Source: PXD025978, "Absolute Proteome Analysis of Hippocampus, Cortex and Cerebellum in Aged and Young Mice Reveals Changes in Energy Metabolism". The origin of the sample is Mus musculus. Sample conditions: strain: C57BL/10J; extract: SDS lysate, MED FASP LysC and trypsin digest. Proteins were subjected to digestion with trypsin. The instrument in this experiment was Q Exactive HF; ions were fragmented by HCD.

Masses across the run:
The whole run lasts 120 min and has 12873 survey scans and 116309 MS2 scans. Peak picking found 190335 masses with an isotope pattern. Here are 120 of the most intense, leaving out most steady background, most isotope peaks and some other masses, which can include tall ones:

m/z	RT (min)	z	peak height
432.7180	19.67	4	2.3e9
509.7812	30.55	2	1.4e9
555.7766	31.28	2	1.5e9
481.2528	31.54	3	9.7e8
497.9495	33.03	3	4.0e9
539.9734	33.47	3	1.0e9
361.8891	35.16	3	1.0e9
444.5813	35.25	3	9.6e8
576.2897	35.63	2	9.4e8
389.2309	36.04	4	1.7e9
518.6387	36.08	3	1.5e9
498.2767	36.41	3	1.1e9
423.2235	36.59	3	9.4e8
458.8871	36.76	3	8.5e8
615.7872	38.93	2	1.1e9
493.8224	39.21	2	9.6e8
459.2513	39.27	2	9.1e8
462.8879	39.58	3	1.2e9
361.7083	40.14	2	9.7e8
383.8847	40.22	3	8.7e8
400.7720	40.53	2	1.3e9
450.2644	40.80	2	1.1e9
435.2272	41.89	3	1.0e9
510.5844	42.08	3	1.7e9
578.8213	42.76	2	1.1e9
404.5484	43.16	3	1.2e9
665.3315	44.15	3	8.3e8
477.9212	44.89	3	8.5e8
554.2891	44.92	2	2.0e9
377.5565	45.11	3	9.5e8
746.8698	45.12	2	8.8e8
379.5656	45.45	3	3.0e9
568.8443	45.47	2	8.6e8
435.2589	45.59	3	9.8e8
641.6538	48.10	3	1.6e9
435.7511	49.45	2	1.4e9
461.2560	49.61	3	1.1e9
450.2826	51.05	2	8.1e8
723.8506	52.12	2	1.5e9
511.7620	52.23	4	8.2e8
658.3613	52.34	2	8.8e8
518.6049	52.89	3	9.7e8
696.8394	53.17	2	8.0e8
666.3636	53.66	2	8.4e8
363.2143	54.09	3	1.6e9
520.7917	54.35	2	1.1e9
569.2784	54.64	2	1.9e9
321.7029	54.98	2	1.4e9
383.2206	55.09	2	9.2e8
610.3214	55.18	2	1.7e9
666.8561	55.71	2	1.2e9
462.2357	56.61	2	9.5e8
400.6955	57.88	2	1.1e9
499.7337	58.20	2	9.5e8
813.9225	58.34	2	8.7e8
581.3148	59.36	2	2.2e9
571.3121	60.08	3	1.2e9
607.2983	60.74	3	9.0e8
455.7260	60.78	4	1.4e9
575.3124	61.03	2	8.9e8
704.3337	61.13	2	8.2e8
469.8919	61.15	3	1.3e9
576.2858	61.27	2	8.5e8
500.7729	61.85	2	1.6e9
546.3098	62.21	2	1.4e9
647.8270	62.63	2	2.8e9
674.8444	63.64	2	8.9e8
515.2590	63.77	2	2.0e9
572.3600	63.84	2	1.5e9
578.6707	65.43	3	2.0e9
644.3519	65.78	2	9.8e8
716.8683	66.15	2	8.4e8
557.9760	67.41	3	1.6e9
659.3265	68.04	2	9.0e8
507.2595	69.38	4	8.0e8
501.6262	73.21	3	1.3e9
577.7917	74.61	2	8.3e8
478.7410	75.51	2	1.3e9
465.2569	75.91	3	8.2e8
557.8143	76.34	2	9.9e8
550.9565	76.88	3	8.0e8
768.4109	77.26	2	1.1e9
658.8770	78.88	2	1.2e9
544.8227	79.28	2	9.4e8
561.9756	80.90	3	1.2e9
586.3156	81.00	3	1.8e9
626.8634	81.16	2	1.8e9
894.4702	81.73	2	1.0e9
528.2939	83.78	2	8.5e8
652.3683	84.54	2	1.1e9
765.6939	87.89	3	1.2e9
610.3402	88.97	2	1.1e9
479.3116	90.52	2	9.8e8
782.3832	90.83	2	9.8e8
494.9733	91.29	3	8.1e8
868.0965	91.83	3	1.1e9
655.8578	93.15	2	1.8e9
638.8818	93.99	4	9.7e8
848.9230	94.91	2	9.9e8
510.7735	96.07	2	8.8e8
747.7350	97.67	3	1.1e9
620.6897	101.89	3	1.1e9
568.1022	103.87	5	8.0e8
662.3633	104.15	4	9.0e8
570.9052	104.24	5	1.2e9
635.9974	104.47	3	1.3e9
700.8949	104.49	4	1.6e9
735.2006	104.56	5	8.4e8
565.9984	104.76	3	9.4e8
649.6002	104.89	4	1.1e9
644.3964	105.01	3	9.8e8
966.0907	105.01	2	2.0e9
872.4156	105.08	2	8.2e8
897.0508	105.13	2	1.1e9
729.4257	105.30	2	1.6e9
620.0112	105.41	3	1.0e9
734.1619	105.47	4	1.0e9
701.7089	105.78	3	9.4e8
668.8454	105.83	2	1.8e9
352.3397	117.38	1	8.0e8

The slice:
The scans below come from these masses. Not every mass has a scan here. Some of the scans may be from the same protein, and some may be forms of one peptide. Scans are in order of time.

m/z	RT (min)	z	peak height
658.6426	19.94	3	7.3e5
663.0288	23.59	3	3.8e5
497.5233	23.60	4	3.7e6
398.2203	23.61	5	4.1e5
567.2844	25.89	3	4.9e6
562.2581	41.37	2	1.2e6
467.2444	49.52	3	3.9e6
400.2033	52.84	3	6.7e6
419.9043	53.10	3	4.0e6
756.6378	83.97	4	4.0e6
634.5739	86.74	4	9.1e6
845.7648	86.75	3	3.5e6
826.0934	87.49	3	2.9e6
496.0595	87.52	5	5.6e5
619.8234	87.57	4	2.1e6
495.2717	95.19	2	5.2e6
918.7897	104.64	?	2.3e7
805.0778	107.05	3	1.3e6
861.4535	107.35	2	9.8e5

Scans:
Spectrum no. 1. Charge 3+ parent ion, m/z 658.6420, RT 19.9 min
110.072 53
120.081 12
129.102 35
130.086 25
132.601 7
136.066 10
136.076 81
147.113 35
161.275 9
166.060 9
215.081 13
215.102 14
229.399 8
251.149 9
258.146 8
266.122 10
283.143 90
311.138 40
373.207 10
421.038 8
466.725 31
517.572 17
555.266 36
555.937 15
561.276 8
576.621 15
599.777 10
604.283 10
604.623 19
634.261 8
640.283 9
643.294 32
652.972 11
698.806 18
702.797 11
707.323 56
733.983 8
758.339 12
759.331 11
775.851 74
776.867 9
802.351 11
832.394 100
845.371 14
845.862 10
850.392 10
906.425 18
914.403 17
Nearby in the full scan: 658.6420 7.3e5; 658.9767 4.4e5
Candidates, best first: no peptide assigned

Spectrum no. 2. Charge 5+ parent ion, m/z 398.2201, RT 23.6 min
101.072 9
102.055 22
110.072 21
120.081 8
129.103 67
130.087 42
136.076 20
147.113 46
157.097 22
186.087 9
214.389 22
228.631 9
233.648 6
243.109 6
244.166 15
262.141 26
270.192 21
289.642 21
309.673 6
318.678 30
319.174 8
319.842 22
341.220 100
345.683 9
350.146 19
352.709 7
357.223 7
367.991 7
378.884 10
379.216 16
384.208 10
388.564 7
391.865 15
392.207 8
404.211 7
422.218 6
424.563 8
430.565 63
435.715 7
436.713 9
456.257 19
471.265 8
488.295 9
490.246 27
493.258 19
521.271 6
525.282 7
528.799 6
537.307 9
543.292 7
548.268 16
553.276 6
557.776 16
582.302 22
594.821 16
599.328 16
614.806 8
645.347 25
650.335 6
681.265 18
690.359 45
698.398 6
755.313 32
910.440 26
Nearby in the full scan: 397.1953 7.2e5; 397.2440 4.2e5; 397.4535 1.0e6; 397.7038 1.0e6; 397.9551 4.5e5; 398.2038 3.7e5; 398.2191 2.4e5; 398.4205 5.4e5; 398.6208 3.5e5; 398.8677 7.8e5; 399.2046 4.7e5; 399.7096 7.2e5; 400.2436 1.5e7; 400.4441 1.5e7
Candidates, best first:
1. RISNQVTDSSRERPITK (confidence 0.99)
Fragment ions:
101.072 9 imm(Q)
102.055 22 imm(E)
110.072 21 n/a
120.081 8 n/a
129.103 67 y1-H2O
130.087 42 y1-NH3
136.076 20 n/a
147.113 46 y1
157.097 22 n/a
186.087 9 n/a
214.389 22 n/a
228.631 9 n/a
233.648 6 n/a
243.109 6 n/a
244.166 15 n/a
262.141 26 n/a
270.192 21 b2
289.642 21 n/a
309.673 6 n/a
318.678 30 n/a
319.174 8 n/a
319.842 22 n/a
341.220 100 n/a
345.683 9 n/a
350.146 19 n/a
352.709 7 n/a
357.223 7 b3
367.991 7 n/a
378.884 10 n/a
379.216 16 n/a
384.208 10 n/a
388.564 7 n/a
391.865 15 n/a
392.207 8 n/a
404.211 7 n/a
422.218 6 n/a
424.563 8 n/a
430.565 63 y11+++
435.715 7 n/a
436.713 9 n/a
456.257 19 n/a
471.265 8 b4
488.295 9 n/a
490.246 27 n/a
493.258 19 n/a
521.271 6 n/a
525.282 7 n/a
528.799 6 y9-NH3++
537.307 9 y9++
543.292 7 n/a
548.268 16 n/a
553.276 6 n/a
557.776 16 n/a
582.302 22 b5-NH3
594.821 16 y10++
599.328 16 b5
614.806 8 n/a
645.347 25 y11++
650.335 6 n/a
681.265 18 n/a
690.359 45 n/a
698.398 6 b6
755.313 32 n/a
910.440 26 n/a

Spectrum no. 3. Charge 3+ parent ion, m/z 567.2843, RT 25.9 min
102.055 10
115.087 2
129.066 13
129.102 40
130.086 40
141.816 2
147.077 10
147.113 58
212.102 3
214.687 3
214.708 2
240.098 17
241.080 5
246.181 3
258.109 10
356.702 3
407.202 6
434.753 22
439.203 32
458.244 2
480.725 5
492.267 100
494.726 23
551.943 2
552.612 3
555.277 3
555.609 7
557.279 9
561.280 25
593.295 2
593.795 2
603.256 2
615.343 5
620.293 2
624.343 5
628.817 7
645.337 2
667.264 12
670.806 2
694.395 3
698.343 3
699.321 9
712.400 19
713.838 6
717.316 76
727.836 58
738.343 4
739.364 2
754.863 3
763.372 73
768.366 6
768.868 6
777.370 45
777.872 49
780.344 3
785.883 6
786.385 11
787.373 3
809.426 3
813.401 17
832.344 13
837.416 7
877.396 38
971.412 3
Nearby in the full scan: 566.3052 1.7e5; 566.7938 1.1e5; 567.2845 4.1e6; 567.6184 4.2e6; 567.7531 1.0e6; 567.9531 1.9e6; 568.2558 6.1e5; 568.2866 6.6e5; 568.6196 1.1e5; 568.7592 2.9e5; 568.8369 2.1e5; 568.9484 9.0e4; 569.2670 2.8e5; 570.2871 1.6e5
Candidates, best first:
1. [+43.0058]-SGTRASNDRPPGTGGVK (confidence 0.75)
Fragment ions:
102.055 10 n/a
115.087 2 n/a
129.066 13 n/a
129.102 40 y1-H2O
130.086 40 y1-NH3
141.816 2 n/a
147.077 10 n/a
147.113 58 y1
212.102 3 n/a
214.687 3 n/a
214.708 2 n/a
240.098 17 n/a
241.080 5 n/a
246.181 3 y2
258.109 10 n/a
356.702 3 y8++
407.202 6 n/a
434.753 22 y9++
439.203 32 n/a
458.244 2 n/a
480.725 5 n/a
492.267 100 y10++
494.726 23 b9++
551.943 2 n/a
552.612 3 n/a
555.277 3 n/a
555.609 7 n/a
557.279 9 n/a
561.280 25 p-H2O+++
593.295 2 n/a
593.795 2 n/a
603.256 2 n/a
615.343 5 y7
620.293 2 b12++
624.343 5 n/a
628.817 7 n/a
645.337 2 n/a
667.264 12 n/a
670.806 2 b13++
694.395 3 y8-H2O
698.343 3 n/a
699.321 9 b14++
712.400 19 y8
713.838 6 n/a
717.316 76 b7
727.836 58 b15++
738.343 4 n/a
739.364 2 n/a
754.863 3 n/a
763.372 73 n/a
768.366 6 b16-H2O++
768.868 6 b16-NH3++
777.370 45 b16++
777.872 49 b16++ 13C
780.344 3 n/a
785.883 6 n/a
786.385 11 n/a
787.373 3 n/a
809.426 3 n/a
813.401 17 n/a
832.344 13 b8
837.416 7 n/a
877.396 38 n/a
971.412 3 b9-NH3

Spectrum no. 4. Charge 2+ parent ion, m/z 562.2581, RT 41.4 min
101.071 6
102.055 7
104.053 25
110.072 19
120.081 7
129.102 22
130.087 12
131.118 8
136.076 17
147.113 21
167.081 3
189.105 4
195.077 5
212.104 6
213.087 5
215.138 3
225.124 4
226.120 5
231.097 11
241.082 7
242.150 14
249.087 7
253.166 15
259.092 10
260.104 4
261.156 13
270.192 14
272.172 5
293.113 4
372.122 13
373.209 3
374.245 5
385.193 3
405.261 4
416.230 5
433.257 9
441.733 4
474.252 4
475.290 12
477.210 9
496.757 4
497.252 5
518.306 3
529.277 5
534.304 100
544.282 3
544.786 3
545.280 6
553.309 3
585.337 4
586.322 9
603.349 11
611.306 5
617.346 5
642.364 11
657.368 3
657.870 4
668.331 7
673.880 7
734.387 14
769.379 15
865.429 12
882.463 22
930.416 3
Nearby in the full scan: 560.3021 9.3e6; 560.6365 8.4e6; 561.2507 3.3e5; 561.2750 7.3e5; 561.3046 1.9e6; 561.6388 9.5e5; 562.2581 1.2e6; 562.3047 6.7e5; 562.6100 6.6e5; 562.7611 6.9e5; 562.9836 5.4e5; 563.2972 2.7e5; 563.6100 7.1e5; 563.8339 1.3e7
Candidates, best first:
1. EEMMQTLNK (confidence 0.90)
Fragment ions:
101.071 6 imm(Q)
102.055 7 a1
104.053 25 imm(M)
110.072 19 n/a
120.081 7 n/a
129.102 22 y1-H2O
130.087 12 y1-NH3
131.118 8 n/a
136.076 17 n/a
147.113 21 y1
167.081 3 n/a
189.105 4 n/a
195.077 5 n/a
212.104 6 n/a
213.087 5 n/a
215.138 3 n/a
225.124 4 n/a
226.120 5 n/a
231.097 11 a2
241.082 7 b2-H2O
242.150 14 n/a
249.087 7 n/a
253.166 15 n/a
259.092 10 b2
260.104 4 n/a
261.156 13 y2
270.192 14 n/a
272.172 5 n/a
293.113 4 n/a
372.122 13 b3-H2O
373.209 3 n/a
374.245 5 y3
385.193 3 n/a
405.261 4 n/a
416.230 5 n/a
433.257 9 n/a
441.733 4 n/a
474.252 4 n/a
475.290 12 y4
477.210 9 n/a
496.757 4 n/a
497.252 5 n/a
518.306 3 n/a
529.277 5 n/a
534.304 100 n/a
544.282 3 n/a
544.786 3 n/a
545.280 6 n/a
553.309 3 n/a
585.337 4 y5-H2O
586.322 9 y5-NH3
603.349 11 y5
611.306 5 n/a
617.346 5 n/a
642.364 11 n/a
657.368 3 n/a
657.870 4 n/a
668.331 7 n/a
673.880 7 n/a
734.387 14 y6
769.379 15 n/a
865.429 12 y7
882.463 22 n/a
930.416 3 n/a

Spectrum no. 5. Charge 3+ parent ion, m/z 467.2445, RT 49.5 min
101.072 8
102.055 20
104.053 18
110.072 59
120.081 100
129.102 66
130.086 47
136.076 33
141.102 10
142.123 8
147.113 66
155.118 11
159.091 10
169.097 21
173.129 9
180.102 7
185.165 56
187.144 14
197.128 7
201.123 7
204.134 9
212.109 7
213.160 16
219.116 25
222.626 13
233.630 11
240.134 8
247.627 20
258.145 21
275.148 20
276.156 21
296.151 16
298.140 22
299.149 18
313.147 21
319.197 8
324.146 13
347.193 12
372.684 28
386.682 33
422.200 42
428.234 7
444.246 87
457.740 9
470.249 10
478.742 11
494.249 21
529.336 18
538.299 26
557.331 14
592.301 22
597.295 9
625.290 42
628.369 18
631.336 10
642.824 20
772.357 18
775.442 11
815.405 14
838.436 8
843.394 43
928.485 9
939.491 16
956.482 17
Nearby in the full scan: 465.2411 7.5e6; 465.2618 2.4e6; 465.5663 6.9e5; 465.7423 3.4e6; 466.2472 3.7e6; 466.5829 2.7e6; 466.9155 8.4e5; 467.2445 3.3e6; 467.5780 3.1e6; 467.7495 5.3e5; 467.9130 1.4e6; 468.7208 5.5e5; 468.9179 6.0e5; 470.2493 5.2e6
Candidates, best first:
1. HREAMFALPAEK (confidence 0.99)
Fragment ions:
101.072 8 n/a
102.055 20 imm(E)
104.053 18 imm(M)
110.072 59 imm(H)
120.081 100 imm(F)
129.102 66 y1-H2O
130.086 47 y1-NH3
136.076 33 n/a
141.102 10 int. PA-CO
142.123 8 n/a
147.113 66 y1
155.118 11 n/a
159.091 10 n/a
169.097 21 int. PA
173.129 9 n/a
180.102 7 n/a
185.165 56 n/a
187.144 14 n/a
197.128 7 n/a
201.123 7 n/a
204.134 9 n/a
212.109 7 b3++
213.160 16 n/a
219.116 25 n/a
222.626 13 y4++
233.630 11 n/a
240.134 8 n/a
247.627 20 b4++
258.145 21 y2-H2O
275.148 20 n/a
276.156 21 y2
296.151 16 n/a
298.140 22 int. PAE
299.149 18 n/a
313.147 21 b5++
319.197 8 n/a
324.146 13 n/a
347.193 12 y3
372.684 28 n/a
386.682 33 b6++
422.200 42 b7++
428.234 7 n/a
444.246 87 y4
457.740 9 n/a
470.249 10 n/a
478.742 11 b8++
494.249 21 b4
529.336 18 n/a
538.299 26 n/a
557.331 14 y5
592.301 22 n/a
597.295 9 a5
625.290 42 b5
628.369 18 y6
631.336 10 n/a
642.824 20 n/a
772.357 18 b6
775.442 11 y7
815.405 14 a7
838.436 8 n/a
843.394 43 b7
928.485 9 a8
939.491 16 n/a
956.482 17 b8

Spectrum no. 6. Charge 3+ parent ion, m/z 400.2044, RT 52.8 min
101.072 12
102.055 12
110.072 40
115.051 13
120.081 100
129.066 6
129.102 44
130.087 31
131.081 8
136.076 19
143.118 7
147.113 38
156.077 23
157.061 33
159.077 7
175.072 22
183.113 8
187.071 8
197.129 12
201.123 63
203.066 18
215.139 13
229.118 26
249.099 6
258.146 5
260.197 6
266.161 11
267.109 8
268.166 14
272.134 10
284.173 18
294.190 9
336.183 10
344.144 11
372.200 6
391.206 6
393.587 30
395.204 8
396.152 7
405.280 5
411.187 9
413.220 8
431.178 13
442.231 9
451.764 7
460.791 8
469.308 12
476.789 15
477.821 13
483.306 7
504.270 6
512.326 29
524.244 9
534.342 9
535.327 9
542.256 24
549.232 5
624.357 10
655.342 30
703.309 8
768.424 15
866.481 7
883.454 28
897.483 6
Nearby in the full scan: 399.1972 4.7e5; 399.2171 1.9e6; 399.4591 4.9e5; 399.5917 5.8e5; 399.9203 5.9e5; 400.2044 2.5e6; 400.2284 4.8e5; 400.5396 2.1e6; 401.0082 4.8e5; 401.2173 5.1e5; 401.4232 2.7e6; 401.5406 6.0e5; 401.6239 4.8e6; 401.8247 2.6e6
Candidates, best first:
1. SDIDLLEEHK (confidence 0.99)
Fragment ions:
101.072 12 n/a
102.055 12 imm(E)
110.072 40 imm(H)
115.051 13 n/a
120.081 100 n/a
129.066 6 n/a
129.102 44 y1-H2O
130.087 31 y1-NH3
131.081 8 n/a
136.076 19 n/a
143.118 7 n/a
147.113 38 y1
156.077 23 n/a
157.061 33 n/a
159.077 7 n/a
175.072 22 a2
183.113 8 n/a
187.071 8 n/a
197.129 12 n/a
201.123 63 n/a
203.066 18 b2
215.139 13 n/a
229.118 26 n/a
249.099 6 n/a
258.146 5 n/a
260.197 6 n/a
266.161 11 y2-H2O
267.109 8 n/a
268.166 14 n/a
272.134 10 n/a
284.173 18 y2
294.190 9 n/a
336.183 10 n/a
344.144 11 int. DID
372.200 6 n/a
391.206 6 n/a
393.587 30 n/a
395.204 8 y3-H2O
396.152 7 int. EEH
405.280 5 n/a
411.187 9 n/a
413.220 8 y3
431.178 13 b4
442.231 9 y7++
451.764 7 n/a
460.791 8 n/a
469.308 12 n/a
476.789 15 n/a
477.821 13 n/a
483.306 7 n/a
504.270 6 n/a
512.326 29 n/a
524.244 9 y4-H2O
534.342 9 n/a
535.327 9 n/a
542.256 24 y4
549.232 5 n/a
624.357 10 n/a
655.342 30 y5
703.309 8 n/a
768.424 15 y6
866.481 7 n/a
883.454 28 y7
897.483 6 n/a

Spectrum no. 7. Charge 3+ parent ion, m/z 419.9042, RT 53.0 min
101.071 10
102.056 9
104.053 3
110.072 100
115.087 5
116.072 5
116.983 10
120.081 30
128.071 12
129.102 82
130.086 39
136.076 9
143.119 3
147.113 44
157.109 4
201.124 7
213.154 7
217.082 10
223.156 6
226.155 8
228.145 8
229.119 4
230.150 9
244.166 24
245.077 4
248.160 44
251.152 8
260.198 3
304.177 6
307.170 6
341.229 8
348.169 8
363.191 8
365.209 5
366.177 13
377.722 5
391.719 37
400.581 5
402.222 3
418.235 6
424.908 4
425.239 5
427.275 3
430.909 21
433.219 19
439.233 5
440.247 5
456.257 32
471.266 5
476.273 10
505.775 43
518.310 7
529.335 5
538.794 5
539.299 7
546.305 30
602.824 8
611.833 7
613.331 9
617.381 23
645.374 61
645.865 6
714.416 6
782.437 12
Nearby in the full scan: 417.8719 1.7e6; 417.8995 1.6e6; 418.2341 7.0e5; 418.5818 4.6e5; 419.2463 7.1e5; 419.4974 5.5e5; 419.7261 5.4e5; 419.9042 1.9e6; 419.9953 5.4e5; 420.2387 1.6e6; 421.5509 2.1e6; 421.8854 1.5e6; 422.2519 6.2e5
Candidates, best first:
1. RFELVHIDTK (confidence 0.99)
Fragment ions:
101.071 10 n/a
102.056 9 imm(E)
104.053 3 n/a
110.072 100 imm(H)
115.087 5 n/a
116.072 5 y2-NH3++
116.983 10 n/a
120.081 30 imm(F)
128.071 12 n/a
129.102 82 y1-H2O
130.086 39 y1-NH3
136.076 9 n/a
143.119 3 n/a
147.113 44 y1
157.109 4 n/a
201.124 7 int. ID-CO
213.154 7 n/a
217.082 10 int. DT
223.156 6 int. HI-CO
226.155 8 n/a
228.145 8 n/a
229.119 4 int. ID
230.150 9 y2-H2O
244.166 24 n/a
245.077 4 n/a
248.160 44 y2
251.152 8 int. HI
260.198 3 n/a
304.177 6 b2
307.170 6 y5++
341.229 8 n/a
348.169 8 n/a
363.191 8 y3
365.209 5 n/a
366.177 13 int. HID
377.722 5 n/a
391.719 37 b6++
400.581 5 n/a
402.222 3 n/a
418.235 6 n/a
424.908 4 n/a
425.239 5 n/a
427.275 3 n/a
430.909 21 n/a
433.219 19 b3
439.233 5 n/a
440.247 5 n/a
456.257 32 n/a
471.266 5 n/a
476.273 10 y4
505.775 43 b8++
518.310 7 a4
529.335 5 n/a
538.794 5 n/a
539.299 7 n/a
546.305 30 b4
602.824 8 n/a
611.833 7 n/a
613.331 9 y5
617.381 23 a5
645.374 61 b5
645.865 6 n/a
714.416 6 n/a
782.437 12 b6

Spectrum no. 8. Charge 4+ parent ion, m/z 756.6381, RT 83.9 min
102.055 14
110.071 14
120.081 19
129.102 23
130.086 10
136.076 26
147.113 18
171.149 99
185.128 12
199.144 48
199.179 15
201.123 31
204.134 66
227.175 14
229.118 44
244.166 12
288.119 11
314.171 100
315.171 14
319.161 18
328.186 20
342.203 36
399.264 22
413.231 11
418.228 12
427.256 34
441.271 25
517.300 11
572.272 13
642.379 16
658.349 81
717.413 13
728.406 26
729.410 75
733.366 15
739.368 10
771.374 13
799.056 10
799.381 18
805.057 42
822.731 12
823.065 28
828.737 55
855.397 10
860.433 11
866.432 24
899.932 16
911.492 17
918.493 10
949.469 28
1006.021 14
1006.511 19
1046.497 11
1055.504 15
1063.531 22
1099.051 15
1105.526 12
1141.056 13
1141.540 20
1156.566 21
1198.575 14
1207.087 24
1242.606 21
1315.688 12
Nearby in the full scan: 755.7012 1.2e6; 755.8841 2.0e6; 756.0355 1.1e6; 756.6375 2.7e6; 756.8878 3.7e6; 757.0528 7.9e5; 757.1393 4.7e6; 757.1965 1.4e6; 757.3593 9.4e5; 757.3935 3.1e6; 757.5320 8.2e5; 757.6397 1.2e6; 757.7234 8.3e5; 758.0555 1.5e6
Candidates, best first:
1. VVDLLATDADIVSRCQGGNNAGHTVVVDGK (confidence 0.99)
Fragment ions:
102.055 14 n/a
110.071 14 imm(H)
120.081 19 n/a
129.102 23 y1-H2O
130.086 10 y1-NH3
136.076 26 n/a
147.113 18 y1
171.149 99 a2
185.128 12 int. LA
199.144 48 b2
199.179 15 int. LL-CO
201.123 31 int. TV
204.134 66 y2
227.175 14 int. LL
229.118 44 int. DL
244.166 12 n/a
288.119 11 int. ATD
314.171 100 b3
315.171 14 n/a
319.161 18 y3
328.186 20 y10+++
342.203 36 int. DLL
399.264 22 a4
413.231 11 n/a
418.228 12 y4
427.256 34 b4
441.271 25 int. VDLL
517.300 11 y5
572.272 13 n/a
642.379 16 n/a
658.349 81 n/a
717.413 13 y7
728.406 26 n/a
729.410 75 n/a
733.366 15 n/a
739.368 10 n/a
771.374 13 y23+++
799.056 10 n/a
799.381 18 n/a
805.057 42 y24+++
822.731 12 n/a
823.065 28 n/a
828.737 55 y25+++
855.397 10 n/a
860.433 11 n/a
866.432 24 y26+++
899.932 16 y18++
911.492 17 y9
918.493 10 n/a
949.469 28 y19++
1006.021 14 y20++
1006.511 19 n/a
1046.497 11 n/a
1055.504 15 n/a
1063.531 22 y21++
1099.051 15 y22++
1105.526 12 n/a
1141.056 13 n/a
1141.540 20 n/a
1156.566 21 y23++
1198.575 14 y24-NH3++
1207.087 24 y24++
1242.606 21 y25++
1315.688 12 n/a

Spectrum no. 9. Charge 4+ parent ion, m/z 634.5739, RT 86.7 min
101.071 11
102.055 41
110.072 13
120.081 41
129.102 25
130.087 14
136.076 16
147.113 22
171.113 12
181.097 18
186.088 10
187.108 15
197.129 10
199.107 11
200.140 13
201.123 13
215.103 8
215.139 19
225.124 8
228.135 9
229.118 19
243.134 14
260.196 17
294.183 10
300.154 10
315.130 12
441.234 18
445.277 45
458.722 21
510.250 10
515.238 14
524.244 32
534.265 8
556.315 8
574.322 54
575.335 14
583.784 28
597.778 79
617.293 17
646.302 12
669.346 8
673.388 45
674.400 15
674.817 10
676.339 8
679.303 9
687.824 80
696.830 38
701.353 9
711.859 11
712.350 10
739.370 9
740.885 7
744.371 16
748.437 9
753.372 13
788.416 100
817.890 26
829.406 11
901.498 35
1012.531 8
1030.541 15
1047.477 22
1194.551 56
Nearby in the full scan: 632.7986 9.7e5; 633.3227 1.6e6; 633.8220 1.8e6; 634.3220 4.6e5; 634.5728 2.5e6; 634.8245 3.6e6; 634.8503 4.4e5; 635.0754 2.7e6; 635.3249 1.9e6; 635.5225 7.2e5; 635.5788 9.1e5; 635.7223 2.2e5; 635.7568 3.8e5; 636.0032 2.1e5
Candidates, best first:
1. NLAHQHQSMFPTLEIDVEGQLK (confidence 0.99)
Fragment ions:
101.071 11 imm(Q)
102.055 41 imm(E)
110.072 13 imm(H)
120.081 41 imm(F)
129.102 25 y1-H2O
130.087 14 y1-NH3
136.076 16 n/a
147.113 22 y1
171.113 12 int. PT-CO
181.097 18 int. PT-H2O
186.088 10 int. GQ
187.108 15 int. DV-CO
197.129 10 int. TL-H2O
199.107 11 int. PT
200.140 13 a2
201.123 13 int. ID-CO
215.103 8 int. DV
215.139 19 int. TL
225.124 8 int. LE-H2O
228.135 9 b2
229.118 19 int. ID
243.134 14 int. LE
260.196 17 y2
294.183 10 n/a
300.154 10 n/a
315.130 12 int. EGQ
441.234 18 int. PTLE
445.277 45 y4
458.722 21 b8++
510.250 10 n/a
515.238 14 b9-H2O++
524.244 32 b9++
534.265 8 n/a
556.315 8 y5-H2O
574.322 54 y5
575.335 14 n/a
583.784 28 n/a
597.778 79 b10++
617.293 17 n/a
646.302 12 b11++
669.346 8 int. PTLEID
673.388 45 y6
674.400 15 n/a
674.817 10 n/a
676.339 8 n/a
679.303 9 n/a
687.824 80 b12-H2O++
696.830 38 b12++
701.353 9 b6
711.859 11 n/a
712.350 10 n/a
739.370 9 n/a
740.885 7 n/a
744.371 16 b13-H2O++
748.437 9 n/a
753.372 13 b13++
788.416 100 y7
817.890 26 b14++
829.406 11 b7
901.498 35 y8
1012.531 8 y9-H2O
1030.541 15 y9
1047.477 22 b9
1194.551 56 b10

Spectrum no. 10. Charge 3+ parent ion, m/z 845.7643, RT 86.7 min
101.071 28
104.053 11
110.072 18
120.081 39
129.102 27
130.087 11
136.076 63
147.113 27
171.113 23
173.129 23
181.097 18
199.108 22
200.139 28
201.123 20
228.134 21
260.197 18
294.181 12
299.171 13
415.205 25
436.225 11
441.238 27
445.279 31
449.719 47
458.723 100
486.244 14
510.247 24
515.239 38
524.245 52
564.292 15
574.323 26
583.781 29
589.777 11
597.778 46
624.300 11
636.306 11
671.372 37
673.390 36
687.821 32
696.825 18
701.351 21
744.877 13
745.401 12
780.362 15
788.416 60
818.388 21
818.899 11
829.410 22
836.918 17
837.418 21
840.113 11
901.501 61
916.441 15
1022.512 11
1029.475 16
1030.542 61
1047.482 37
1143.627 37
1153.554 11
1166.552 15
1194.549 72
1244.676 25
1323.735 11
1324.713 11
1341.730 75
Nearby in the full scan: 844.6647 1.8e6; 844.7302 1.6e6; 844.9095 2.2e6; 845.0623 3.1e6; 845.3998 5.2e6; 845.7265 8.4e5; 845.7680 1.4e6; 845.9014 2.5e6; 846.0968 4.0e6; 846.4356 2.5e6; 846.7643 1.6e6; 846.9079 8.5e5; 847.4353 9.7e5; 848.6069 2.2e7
Same neutral mass as scan 9, in a different charge state and at about the same time. Recurring here: that scan's y1, y2, y4, y5, y6, y7, y8 and y9.
Candidates, best first:
1. NLAHQHQSMFPTLEIDVEGQLK (confidence 0.99)
Fragment ions:
101.071 28 imm(Q)
104.053 11 imm(M)
110.072 18 imm(H)
120.081 39 imm(F)
129.102 27 y1-H2O
130.087 11 y1-NH3
136.076 63 n/a
147.113 27 y1
171.113 23 int. PT-CO
173.129 23 n/a
181.097 18 int. PT-H2O
199.108 22 int. PT
200.139 28 a2
201.123 20 n/a
228.134 21 b2
260.197 18 y2
294.181 12 n/a
299.171 13 b3
415.205 25 b7++
436.225 11 n/a
441.238 27 int. PTLE
445.279 31 y4
449.719 47 b8-H2O++
458.723 100 b8++
486.244 14 n/a
510.247 24 n/a
515.239 38 b9-H2O++
524.245 52 b9++
564.292 15 b5
574.323 26 y5
583.781 29 n/a
589.777 11 n/a
597.778 46 b10++
624.300 11 n/a
636.306 11 n/a
671.372 37 y12++
673.390 36 y6
687.821 32 b12-H2O++
696.825 18 b12++
701.351 21 b6
744.877 13 n/a
745.401 12 n/a
780.362 15 n/a
788.416 60 y7
818.388 21 n/a
818.899 11 n/a
829.410 22 b7
836.918 17 n/a
837.418 21 n/a
840.113 11 n/a
901.501 61 y8
916.441 15 b8
1022.512 11 n/a
1029.475 16 b9-H2O
1030.542 61 y9
1047.482 37 b9
1143.627 37 y10
1153.554 11 n/a
1166.552 15 a10
1194.549 72 b10
1244.676 25 y11
1323.735 11 n/a
1324.713 11 y12-NH3
1341.730 75 y12

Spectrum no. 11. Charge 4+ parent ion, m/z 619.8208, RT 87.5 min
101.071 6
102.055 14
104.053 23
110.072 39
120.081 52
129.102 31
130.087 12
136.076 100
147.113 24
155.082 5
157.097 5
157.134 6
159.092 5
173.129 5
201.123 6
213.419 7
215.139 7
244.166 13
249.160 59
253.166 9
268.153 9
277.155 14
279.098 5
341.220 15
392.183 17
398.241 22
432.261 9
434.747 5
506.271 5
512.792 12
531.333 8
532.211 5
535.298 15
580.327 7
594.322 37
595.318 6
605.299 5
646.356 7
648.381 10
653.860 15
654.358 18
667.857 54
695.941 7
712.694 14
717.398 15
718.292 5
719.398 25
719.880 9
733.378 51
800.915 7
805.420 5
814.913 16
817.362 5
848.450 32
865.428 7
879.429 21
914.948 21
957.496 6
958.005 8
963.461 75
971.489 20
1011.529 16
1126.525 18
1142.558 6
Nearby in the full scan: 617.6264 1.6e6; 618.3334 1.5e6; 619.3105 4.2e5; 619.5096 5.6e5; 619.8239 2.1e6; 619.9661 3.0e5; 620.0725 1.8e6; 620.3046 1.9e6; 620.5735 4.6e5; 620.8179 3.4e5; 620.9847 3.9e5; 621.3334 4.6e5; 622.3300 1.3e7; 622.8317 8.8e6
Candidates, best first:
1. IRPMVRDGVYFMYEALHGPPK (confidence 0.99)
Fragment ions:
101.071 6 n/a
102.055 14 imm(E)
104.053 23 imm(M)
110.072 39 imm(H)
120.081 52 imm(F)
129.102 31 y1-H2O
130.087 12 y1-NH3
136.076 100 imm(Y)
147.113 24 y1
155.082 5 int. GP
157.097 5 int. GV
157.134 6 n/a
159.092 5 n/a
173.129 5 n/a
201.123 6 n/a
213.419 7 n/a
215.139 7 n/a
244.166 13 y2
249.160 59 n/a
253.166 9 b2-NH3
268.153 9 y5++
277.155 14 n/a
279.098 5 n/a
341.220 15 y3
392.183 17 n/a
398.241 22 y4
432.261 9 n/a
434.747 5 b7++
506.271 5 y9++
512.792 12 b9++
531.333 8 n/a
532.211 5 n/a
535.298 15 y5
580.327 7 b5-NH3
594.322 37 b10++
595.318 6 n/a
605.299 5 n/a
646.356 7 n/a
648.381 10 y6
653.860 15 n/a
654.358 18 n/a
667.857 54 b11++
695.941 7 n/a
712.694 14 b18+++
717.398 15 n/a
718.292 5 n/a
719.398 25 n/a
719.880 9 n/a
733.378 51 b12++
800.915 7 n/a
805.420 5 n/a
814.913 16 b13++
817.362 5 n/a
848.450 32 y8
865.428 7 n/a
879.429 21 b14++
914.948 21 b15++
957.496 6 n/a
958.005 8 n/a
963.461 75 n/a
971.489 20 b16++
1011.529 16 y9
1126.525 18 n/a
1142.558 6 y10

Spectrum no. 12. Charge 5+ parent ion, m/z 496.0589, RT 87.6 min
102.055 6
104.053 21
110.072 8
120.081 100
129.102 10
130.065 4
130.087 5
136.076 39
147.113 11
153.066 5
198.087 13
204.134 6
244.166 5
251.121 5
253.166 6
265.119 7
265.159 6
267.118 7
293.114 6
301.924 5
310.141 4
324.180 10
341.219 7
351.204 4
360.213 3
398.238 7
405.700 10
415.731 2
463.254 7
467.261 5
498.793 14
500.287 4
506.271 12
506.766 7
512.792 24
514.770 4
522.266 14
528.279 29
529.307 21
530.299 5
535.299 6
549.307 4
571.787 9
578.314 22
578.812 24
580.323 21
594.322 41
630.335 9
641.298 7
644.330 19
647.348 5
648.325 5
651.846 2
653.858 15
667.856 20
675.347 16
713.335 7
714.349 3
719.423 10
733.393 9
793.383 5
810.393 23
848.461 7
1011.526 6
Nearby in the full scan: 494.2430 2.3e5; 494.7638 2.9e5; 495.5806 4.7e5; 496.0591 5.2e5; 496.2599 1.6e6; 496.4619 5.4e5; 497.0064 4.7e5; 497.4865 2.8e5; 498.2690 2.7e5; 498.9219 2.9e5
Same neutral mass as scan 11, at another charge and at about the same time. Shared peaks include scan 11's y1, y2, y3, y4, y5, y8, y9 and y9++.
Candidates, best first:
1. IRPMVRDGVYFMYEALHGPPK (confidence 0.99)
Fragment ions:
102.055 6 imm(E)
104.053 21 imm(M)
110.072 8 imm(H)
120.081 100 imm(F)
129.102 10 y1-H2O
130.065 4 n/a
130.087 5 y1-NH3
136.076 39 imm(Y)
147.113 11 y1
153.066 5 n/a
198.087 13 n/a
204.134 6 n/a
244.166 5 y2
251.121 5 n/a
253.166 6 b2-NH3
265.119 7 int. YE-CO
265.159 6 n/a
267.118 7 n/a
293.114 6 int. YE
301.924 5 n/a
310.141 4 n/a
324.180 10 n/a
341.219 7 y3
351.204 4 n/a
360.213 3 y7++
398.238 7 y4
405.700 10 n/a
415.731 2 y8-H2O++
463.254 7 b8++
467.261 5 n/a
498.793 14 n/a
500.287 4 n/a
506.271 12 y9++
506.766 7 n/a
512.792 24 b9++
514.770 4 n/a
522.266 14 n/a
528.279 29 n/a
529.307 21 n/a
530.299 5 n/a
535.299 6 y5
549.307 4 n/a
571.787 9 y10++
578.314 22 n/a
578.812 24 n/a
580.323 21 b5-NH3
594.322 41 b10++
630.335 9 n/a
641.298 7 n/a
644.330 19 n/a
647.348 5 n/a
648.325 5 n/a
651.846 2 n/a
653.858 15 n/a
667.856 20 b11++
675.347 16 n/a
713.335 7 n/a
714.349 3 n/a
719.423 10 y7
733.393 9 n/a
793.383 5 n/a
810.393 23 n/a
848.461 7 y8
1011.526 6 y9

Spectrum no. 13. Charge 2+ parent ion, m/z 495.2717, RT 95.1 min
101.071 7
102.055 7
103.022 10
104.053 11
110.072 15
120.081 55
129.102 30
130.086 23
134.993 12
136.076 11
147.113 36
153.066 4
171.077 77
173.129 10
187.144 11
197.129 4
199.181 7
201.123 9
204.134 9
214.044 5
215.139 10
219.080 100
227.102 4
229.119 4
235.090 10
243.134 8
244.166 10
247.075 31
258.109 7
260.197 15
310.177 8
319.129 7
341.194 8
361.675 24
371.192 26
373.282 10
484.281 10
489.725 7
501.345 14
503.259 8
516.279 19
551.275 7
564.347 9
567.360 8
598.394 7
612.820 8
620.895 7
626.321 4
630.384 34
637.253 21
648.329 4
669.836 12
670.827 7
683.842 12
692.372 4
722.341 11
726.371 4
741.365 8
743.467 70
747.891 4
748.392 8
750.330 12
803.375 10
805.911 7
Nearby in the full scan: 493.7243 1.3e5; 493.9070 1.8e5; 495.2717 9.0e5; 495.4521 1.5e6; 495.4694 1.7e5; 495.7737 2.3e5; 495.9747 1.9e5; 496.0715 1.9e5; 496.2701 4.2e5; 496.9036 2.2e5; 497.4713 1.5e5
Candidates, best first:
1. DMLEQLLK (confidence 0.99)
Fragment ions:
101.071 7 imm(Q)
102.055 7 imm(E)
103.022 10 n/a
104.053 11 imm(M)
110.072 15 n/a
120.081 55 n/a
129.102 30 y1-H2O
130.086 23 y1-NH3
134.993 12 n/a
136.076 11 n/a
147.113 36 y1
153.066 4 n/a
171.077 77 n/a
173.129 10 n/a
187.144 11 n/a
197.129 4 n/a
199.181 7 n/a
201.123 9 n/a
204.134 9 n/a
214.044 5 n/a
215.139 10 n/a
219.080 100 a2
227.102 4 n/a
229.119 4 n/a
235.090 10 n/a
243.134 8 n/a
244.166 10 n/a
247.075 31 b2
258.109 7 n/a
260.197 15 y2
310.177 8 n/a
319.129 7 n/a
341.194 8 n/a
361.675 24 n/a
371.192 26 int. LEQ
373.282 10 y3
484.281 10 int. LEQL
489.725 7 n/a
501.345 14 y4
503.259 8 n/a
516.279 19 n/a
551.275 7 n/a
564.347 9 n/a
567.360 8 n/a
598.394 7 n/a
612.820 8 n/a
620.895 7 n/a
626.321 4 n/a
630.384 34 y5
637.253 21 n/a
648.329 4 n/a
669.836 12 n/a
670.827 7 n/a
683.842 12 n/a
692.372 4 n/a
722.341 11 n/a
726.371 4 n/a
741.365 8 n/a
743.467 70 y6
747.891 4 n/a
748.392 8 n/a
750.330 12 n/a
803.375 10 n/a
805.911 7 n/a

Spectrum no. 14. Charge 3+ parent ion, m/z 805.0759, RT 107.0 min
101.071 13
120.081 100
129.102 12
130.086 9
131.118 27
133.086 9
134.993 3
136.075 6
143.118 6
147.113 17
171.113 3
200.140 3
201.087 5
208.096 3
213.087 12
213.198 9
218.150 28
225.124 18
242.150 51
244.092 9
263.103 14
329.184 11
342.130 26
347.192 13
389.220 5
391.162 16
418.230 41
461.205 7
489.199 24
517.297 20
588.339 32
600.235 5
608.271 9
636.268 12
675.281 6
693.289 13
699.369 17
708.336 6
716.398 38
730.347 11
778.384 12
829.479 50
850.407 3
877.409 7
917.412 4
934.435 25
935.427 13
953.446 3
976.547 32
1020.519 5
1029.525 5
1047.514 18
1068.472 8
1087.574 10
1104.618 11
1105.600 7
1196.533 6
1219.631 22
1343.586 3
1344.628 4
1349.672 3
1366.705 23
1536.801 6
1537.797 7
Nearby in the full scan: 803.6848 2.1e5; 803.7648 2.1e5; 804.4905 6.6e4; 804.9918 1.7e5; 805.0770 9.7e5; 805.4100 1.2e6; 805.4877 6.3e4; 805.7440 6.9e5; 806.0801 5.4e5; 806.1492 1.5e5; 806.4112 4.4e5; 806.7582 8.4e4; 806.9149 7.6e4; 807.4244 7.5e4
Candidates, best first:
1. IQPDEFFGIFDQFLQAVAEAK (confidence 0.99)
Fragment ions:
101.071 13 imm(Q)
120.081 100 imm(F)
129.102 12 y1-H2O
130.086 9 y1-NH3
131.118 27 n/a
133.086 9 n/a
134.993 3 n/a
136.075 6 n/a
143.118 6 int. GI-CO
147.113 17 y1
171.113 3 int. GI
200.140 3 y2-H2O
201.087 5 int. AE
208.096 3 n/a
213.087 12 int. PD
213.198 9 n/a
218.150 28 y2
225.124 18 b2-NH3
242.150 51 b2
244.092 9 int. DQ
263.103 14 int. FD
329.184 11 y3-H2O
342.130 26 int. PDE
347.192 13 y3
389.220 5 int. QFL
391.162 16 int. FDQ
418.230 41 y4
461.205 7 n/a
489.199 24 int. PDEF
517.297 20 y5
588.339 32 y6
600.235 5 n/a
608.271 9 n/a
636.268 12 int. PDEFF
675.281 6 n/a
693.289 13 int. PDEFFG
699.369 17 y7-NH3
708.336 6 n/a
716.398 38 y7
730.347 11 b6
778.384 12 n/a
829.479 50 y8
850.407 3 n/a
877.409 7 b7
917.412 4 b8-NH3
934.435 25 b8
935.427 13 n/a
953.446 3 n/a
976.547 32 y9
1020.519 5 n/a
1029.525 5 n/a
1047.514 18 b9
1068.472 8 n/a
1087.574 10 y10-NH3
1104.618 11 y10
1105.600 7 n/a
1196.533 6 n/a
1219.631 22 y11
1343.586 3 n/a
1344.628 4 n/a
1349.672 3 y12-NH3
1366.705 23 y12
1536.801 6 y14
1537.797 7 y14 13C

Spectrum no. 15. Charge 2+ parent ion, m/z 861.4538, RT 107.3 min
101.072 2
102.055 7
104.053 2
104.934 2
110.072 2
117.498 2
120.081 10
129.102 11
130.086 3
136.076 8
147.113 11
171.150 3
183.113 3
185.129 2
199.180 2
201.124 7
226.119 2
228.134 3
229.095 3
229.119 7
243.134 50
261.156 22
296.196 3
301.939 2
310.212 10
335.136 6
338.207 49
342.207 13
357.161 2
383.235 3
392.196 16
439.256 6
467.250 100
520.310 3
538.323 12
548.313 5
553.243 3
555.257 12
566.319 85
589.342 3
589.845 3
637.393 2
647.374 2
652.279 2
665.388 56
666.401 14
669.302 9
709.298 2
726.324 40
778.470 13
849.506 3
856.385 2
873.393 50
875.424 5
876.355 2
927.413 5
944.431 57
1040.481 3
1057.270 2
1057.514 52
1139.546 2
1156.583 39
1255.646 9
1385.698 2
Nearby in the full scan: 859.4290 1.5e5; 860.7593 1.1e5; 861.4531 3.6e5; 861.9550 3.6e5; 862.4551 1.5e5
Candidates, best first:
1. [-17.0265]-QLLEVVLAFGNYMNK (confidence 0.99)
Fragment ions:
101.072 2 imm(Q)
102.055 7 imm(E)
104.053 2 imm(M)
104.934 2 n/a
110.072 2 n/a
117.498 2 n/a
120.081 10 imm(F)
129.102 11 y1-H2O
130.086 3 y1-NH3
136.076 8 imm(Y)
147.113 11 y1
171.150 3 n/a
183.113 3 n/a
185.129 2 int. LA
199.180 2 n/a
201.124 7 int. EV-CO
226.119 2 n/a
228.134 3 n/a
229.095 3 n/a
229.119 7 int. EV
243.134 50 int. LE
261.156 22 y2
296.196 3 n/a
301.939 2 n/a
310.212 10 a3
335.136 6 int. GNY
338.207 49 b3
342.207 13 n/a
357.161 2 n/a
383.235 3 n/a
392.196 16 y3
439.256 6 a4
467.250 100 b4
520.310 3 n/a
538.323 12 a5
548.313 5 b5-H2O
553.243 3 n/a
555.257 12 y4
566.319 85 b5
589.342 3 n/a
589.845 3 n/a
637.393 2 a6
647.374 2 b6-H2O
652.279 2 y5-NH3
665.388 56 b6
666.401 14 n/a
669.302 9 y5
709.298 2 y6-NH3
726.324 40 y6
778.470 13 b7
849.506 3 b8
856.385 2 n/a
873.393 50 y7
875.424 5 n/a
876.355 2 n/a
927.413 5 n/a
944.431 57 y8
1040.481 3 y9-NH3
1057.270 2 n/a
1057.514 52 y9
1139.546 2 y10-NH3
1156.583 39 y10
1255.646 9 y11
1385.698 2 n/a

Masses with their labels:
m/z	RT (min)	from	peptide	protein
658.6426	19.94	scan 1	unknown	-
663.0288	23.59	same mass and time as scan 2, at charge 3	RISNQVTDSSRERPITK	Daam1
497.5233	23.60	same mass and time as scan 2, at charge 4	RISNQVTDSSRERPITK	Daam1
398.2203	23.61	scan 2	RISNQVTDSSRERPITK	Daam1
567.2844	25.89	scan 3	[+43.0058]-SGTRASNDRPPGTGGVK (uncertain)	Adss1, if the peptide is right
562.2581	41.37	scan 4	EEMMQTLNK	Daam1
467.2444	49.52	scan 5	HREAMFALPAEK	Daam1
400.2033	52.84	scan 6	SDIDLLEEHK	Daam1 (or a close relative)
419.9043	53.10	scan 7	RFELVHIDTK	Daam1
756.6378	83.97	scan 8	VVDLLATDADIVSRCQGGNNAGHTVVVDGK	Adss1
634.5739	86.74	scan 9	NLAHQHQSMFPTLEIDVEGQLK	Adss1
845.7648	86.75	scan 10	NLAHQHQSMFPTLEIDVEGQLK	Adss1
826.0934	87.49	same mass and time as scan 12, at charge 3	IRPMVRDGVYFMYEALHGPPK	Adss1
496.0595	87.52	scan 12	IRPMVRDGVYFMYEALHGPPK	Adss1
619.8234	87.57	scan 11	IRPMVRDGVYFMYEALHGPPK	Adss1
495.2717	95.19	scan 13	DMLEQLLK	Daam1 (or a close relative)
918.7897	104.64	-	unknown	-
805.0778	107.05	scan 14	IQPDEFFGIFDQFLQAVAEAK	Daam1
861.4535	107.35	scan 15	[-17.0265]-QLLEVVLAFGNYMNK	Daam1

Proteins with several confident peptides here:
- Scans 2, 4, 5, 6, 7, 13, 14 and 15: 8 peptides of Disheveled-associated activator of morphogenesis 1 (Daam1, Q8BPM0). These scans cover residues 70-81, 349-358, 481-489, 725-732, 738-747, 811-825, 966-986 and 1058-1074 of its 1077 residues. 2 of the peptides could also come from a close relative.
- Scans 8, 9, 10, 11 and 12: 3 peptides of Adenylosuccinate synthetase isozyme 1 (Adss1, P28650). These scans cover residues 49-78, 198-219 and 228-248 of its 457 residues. Scan 3 may belong here too.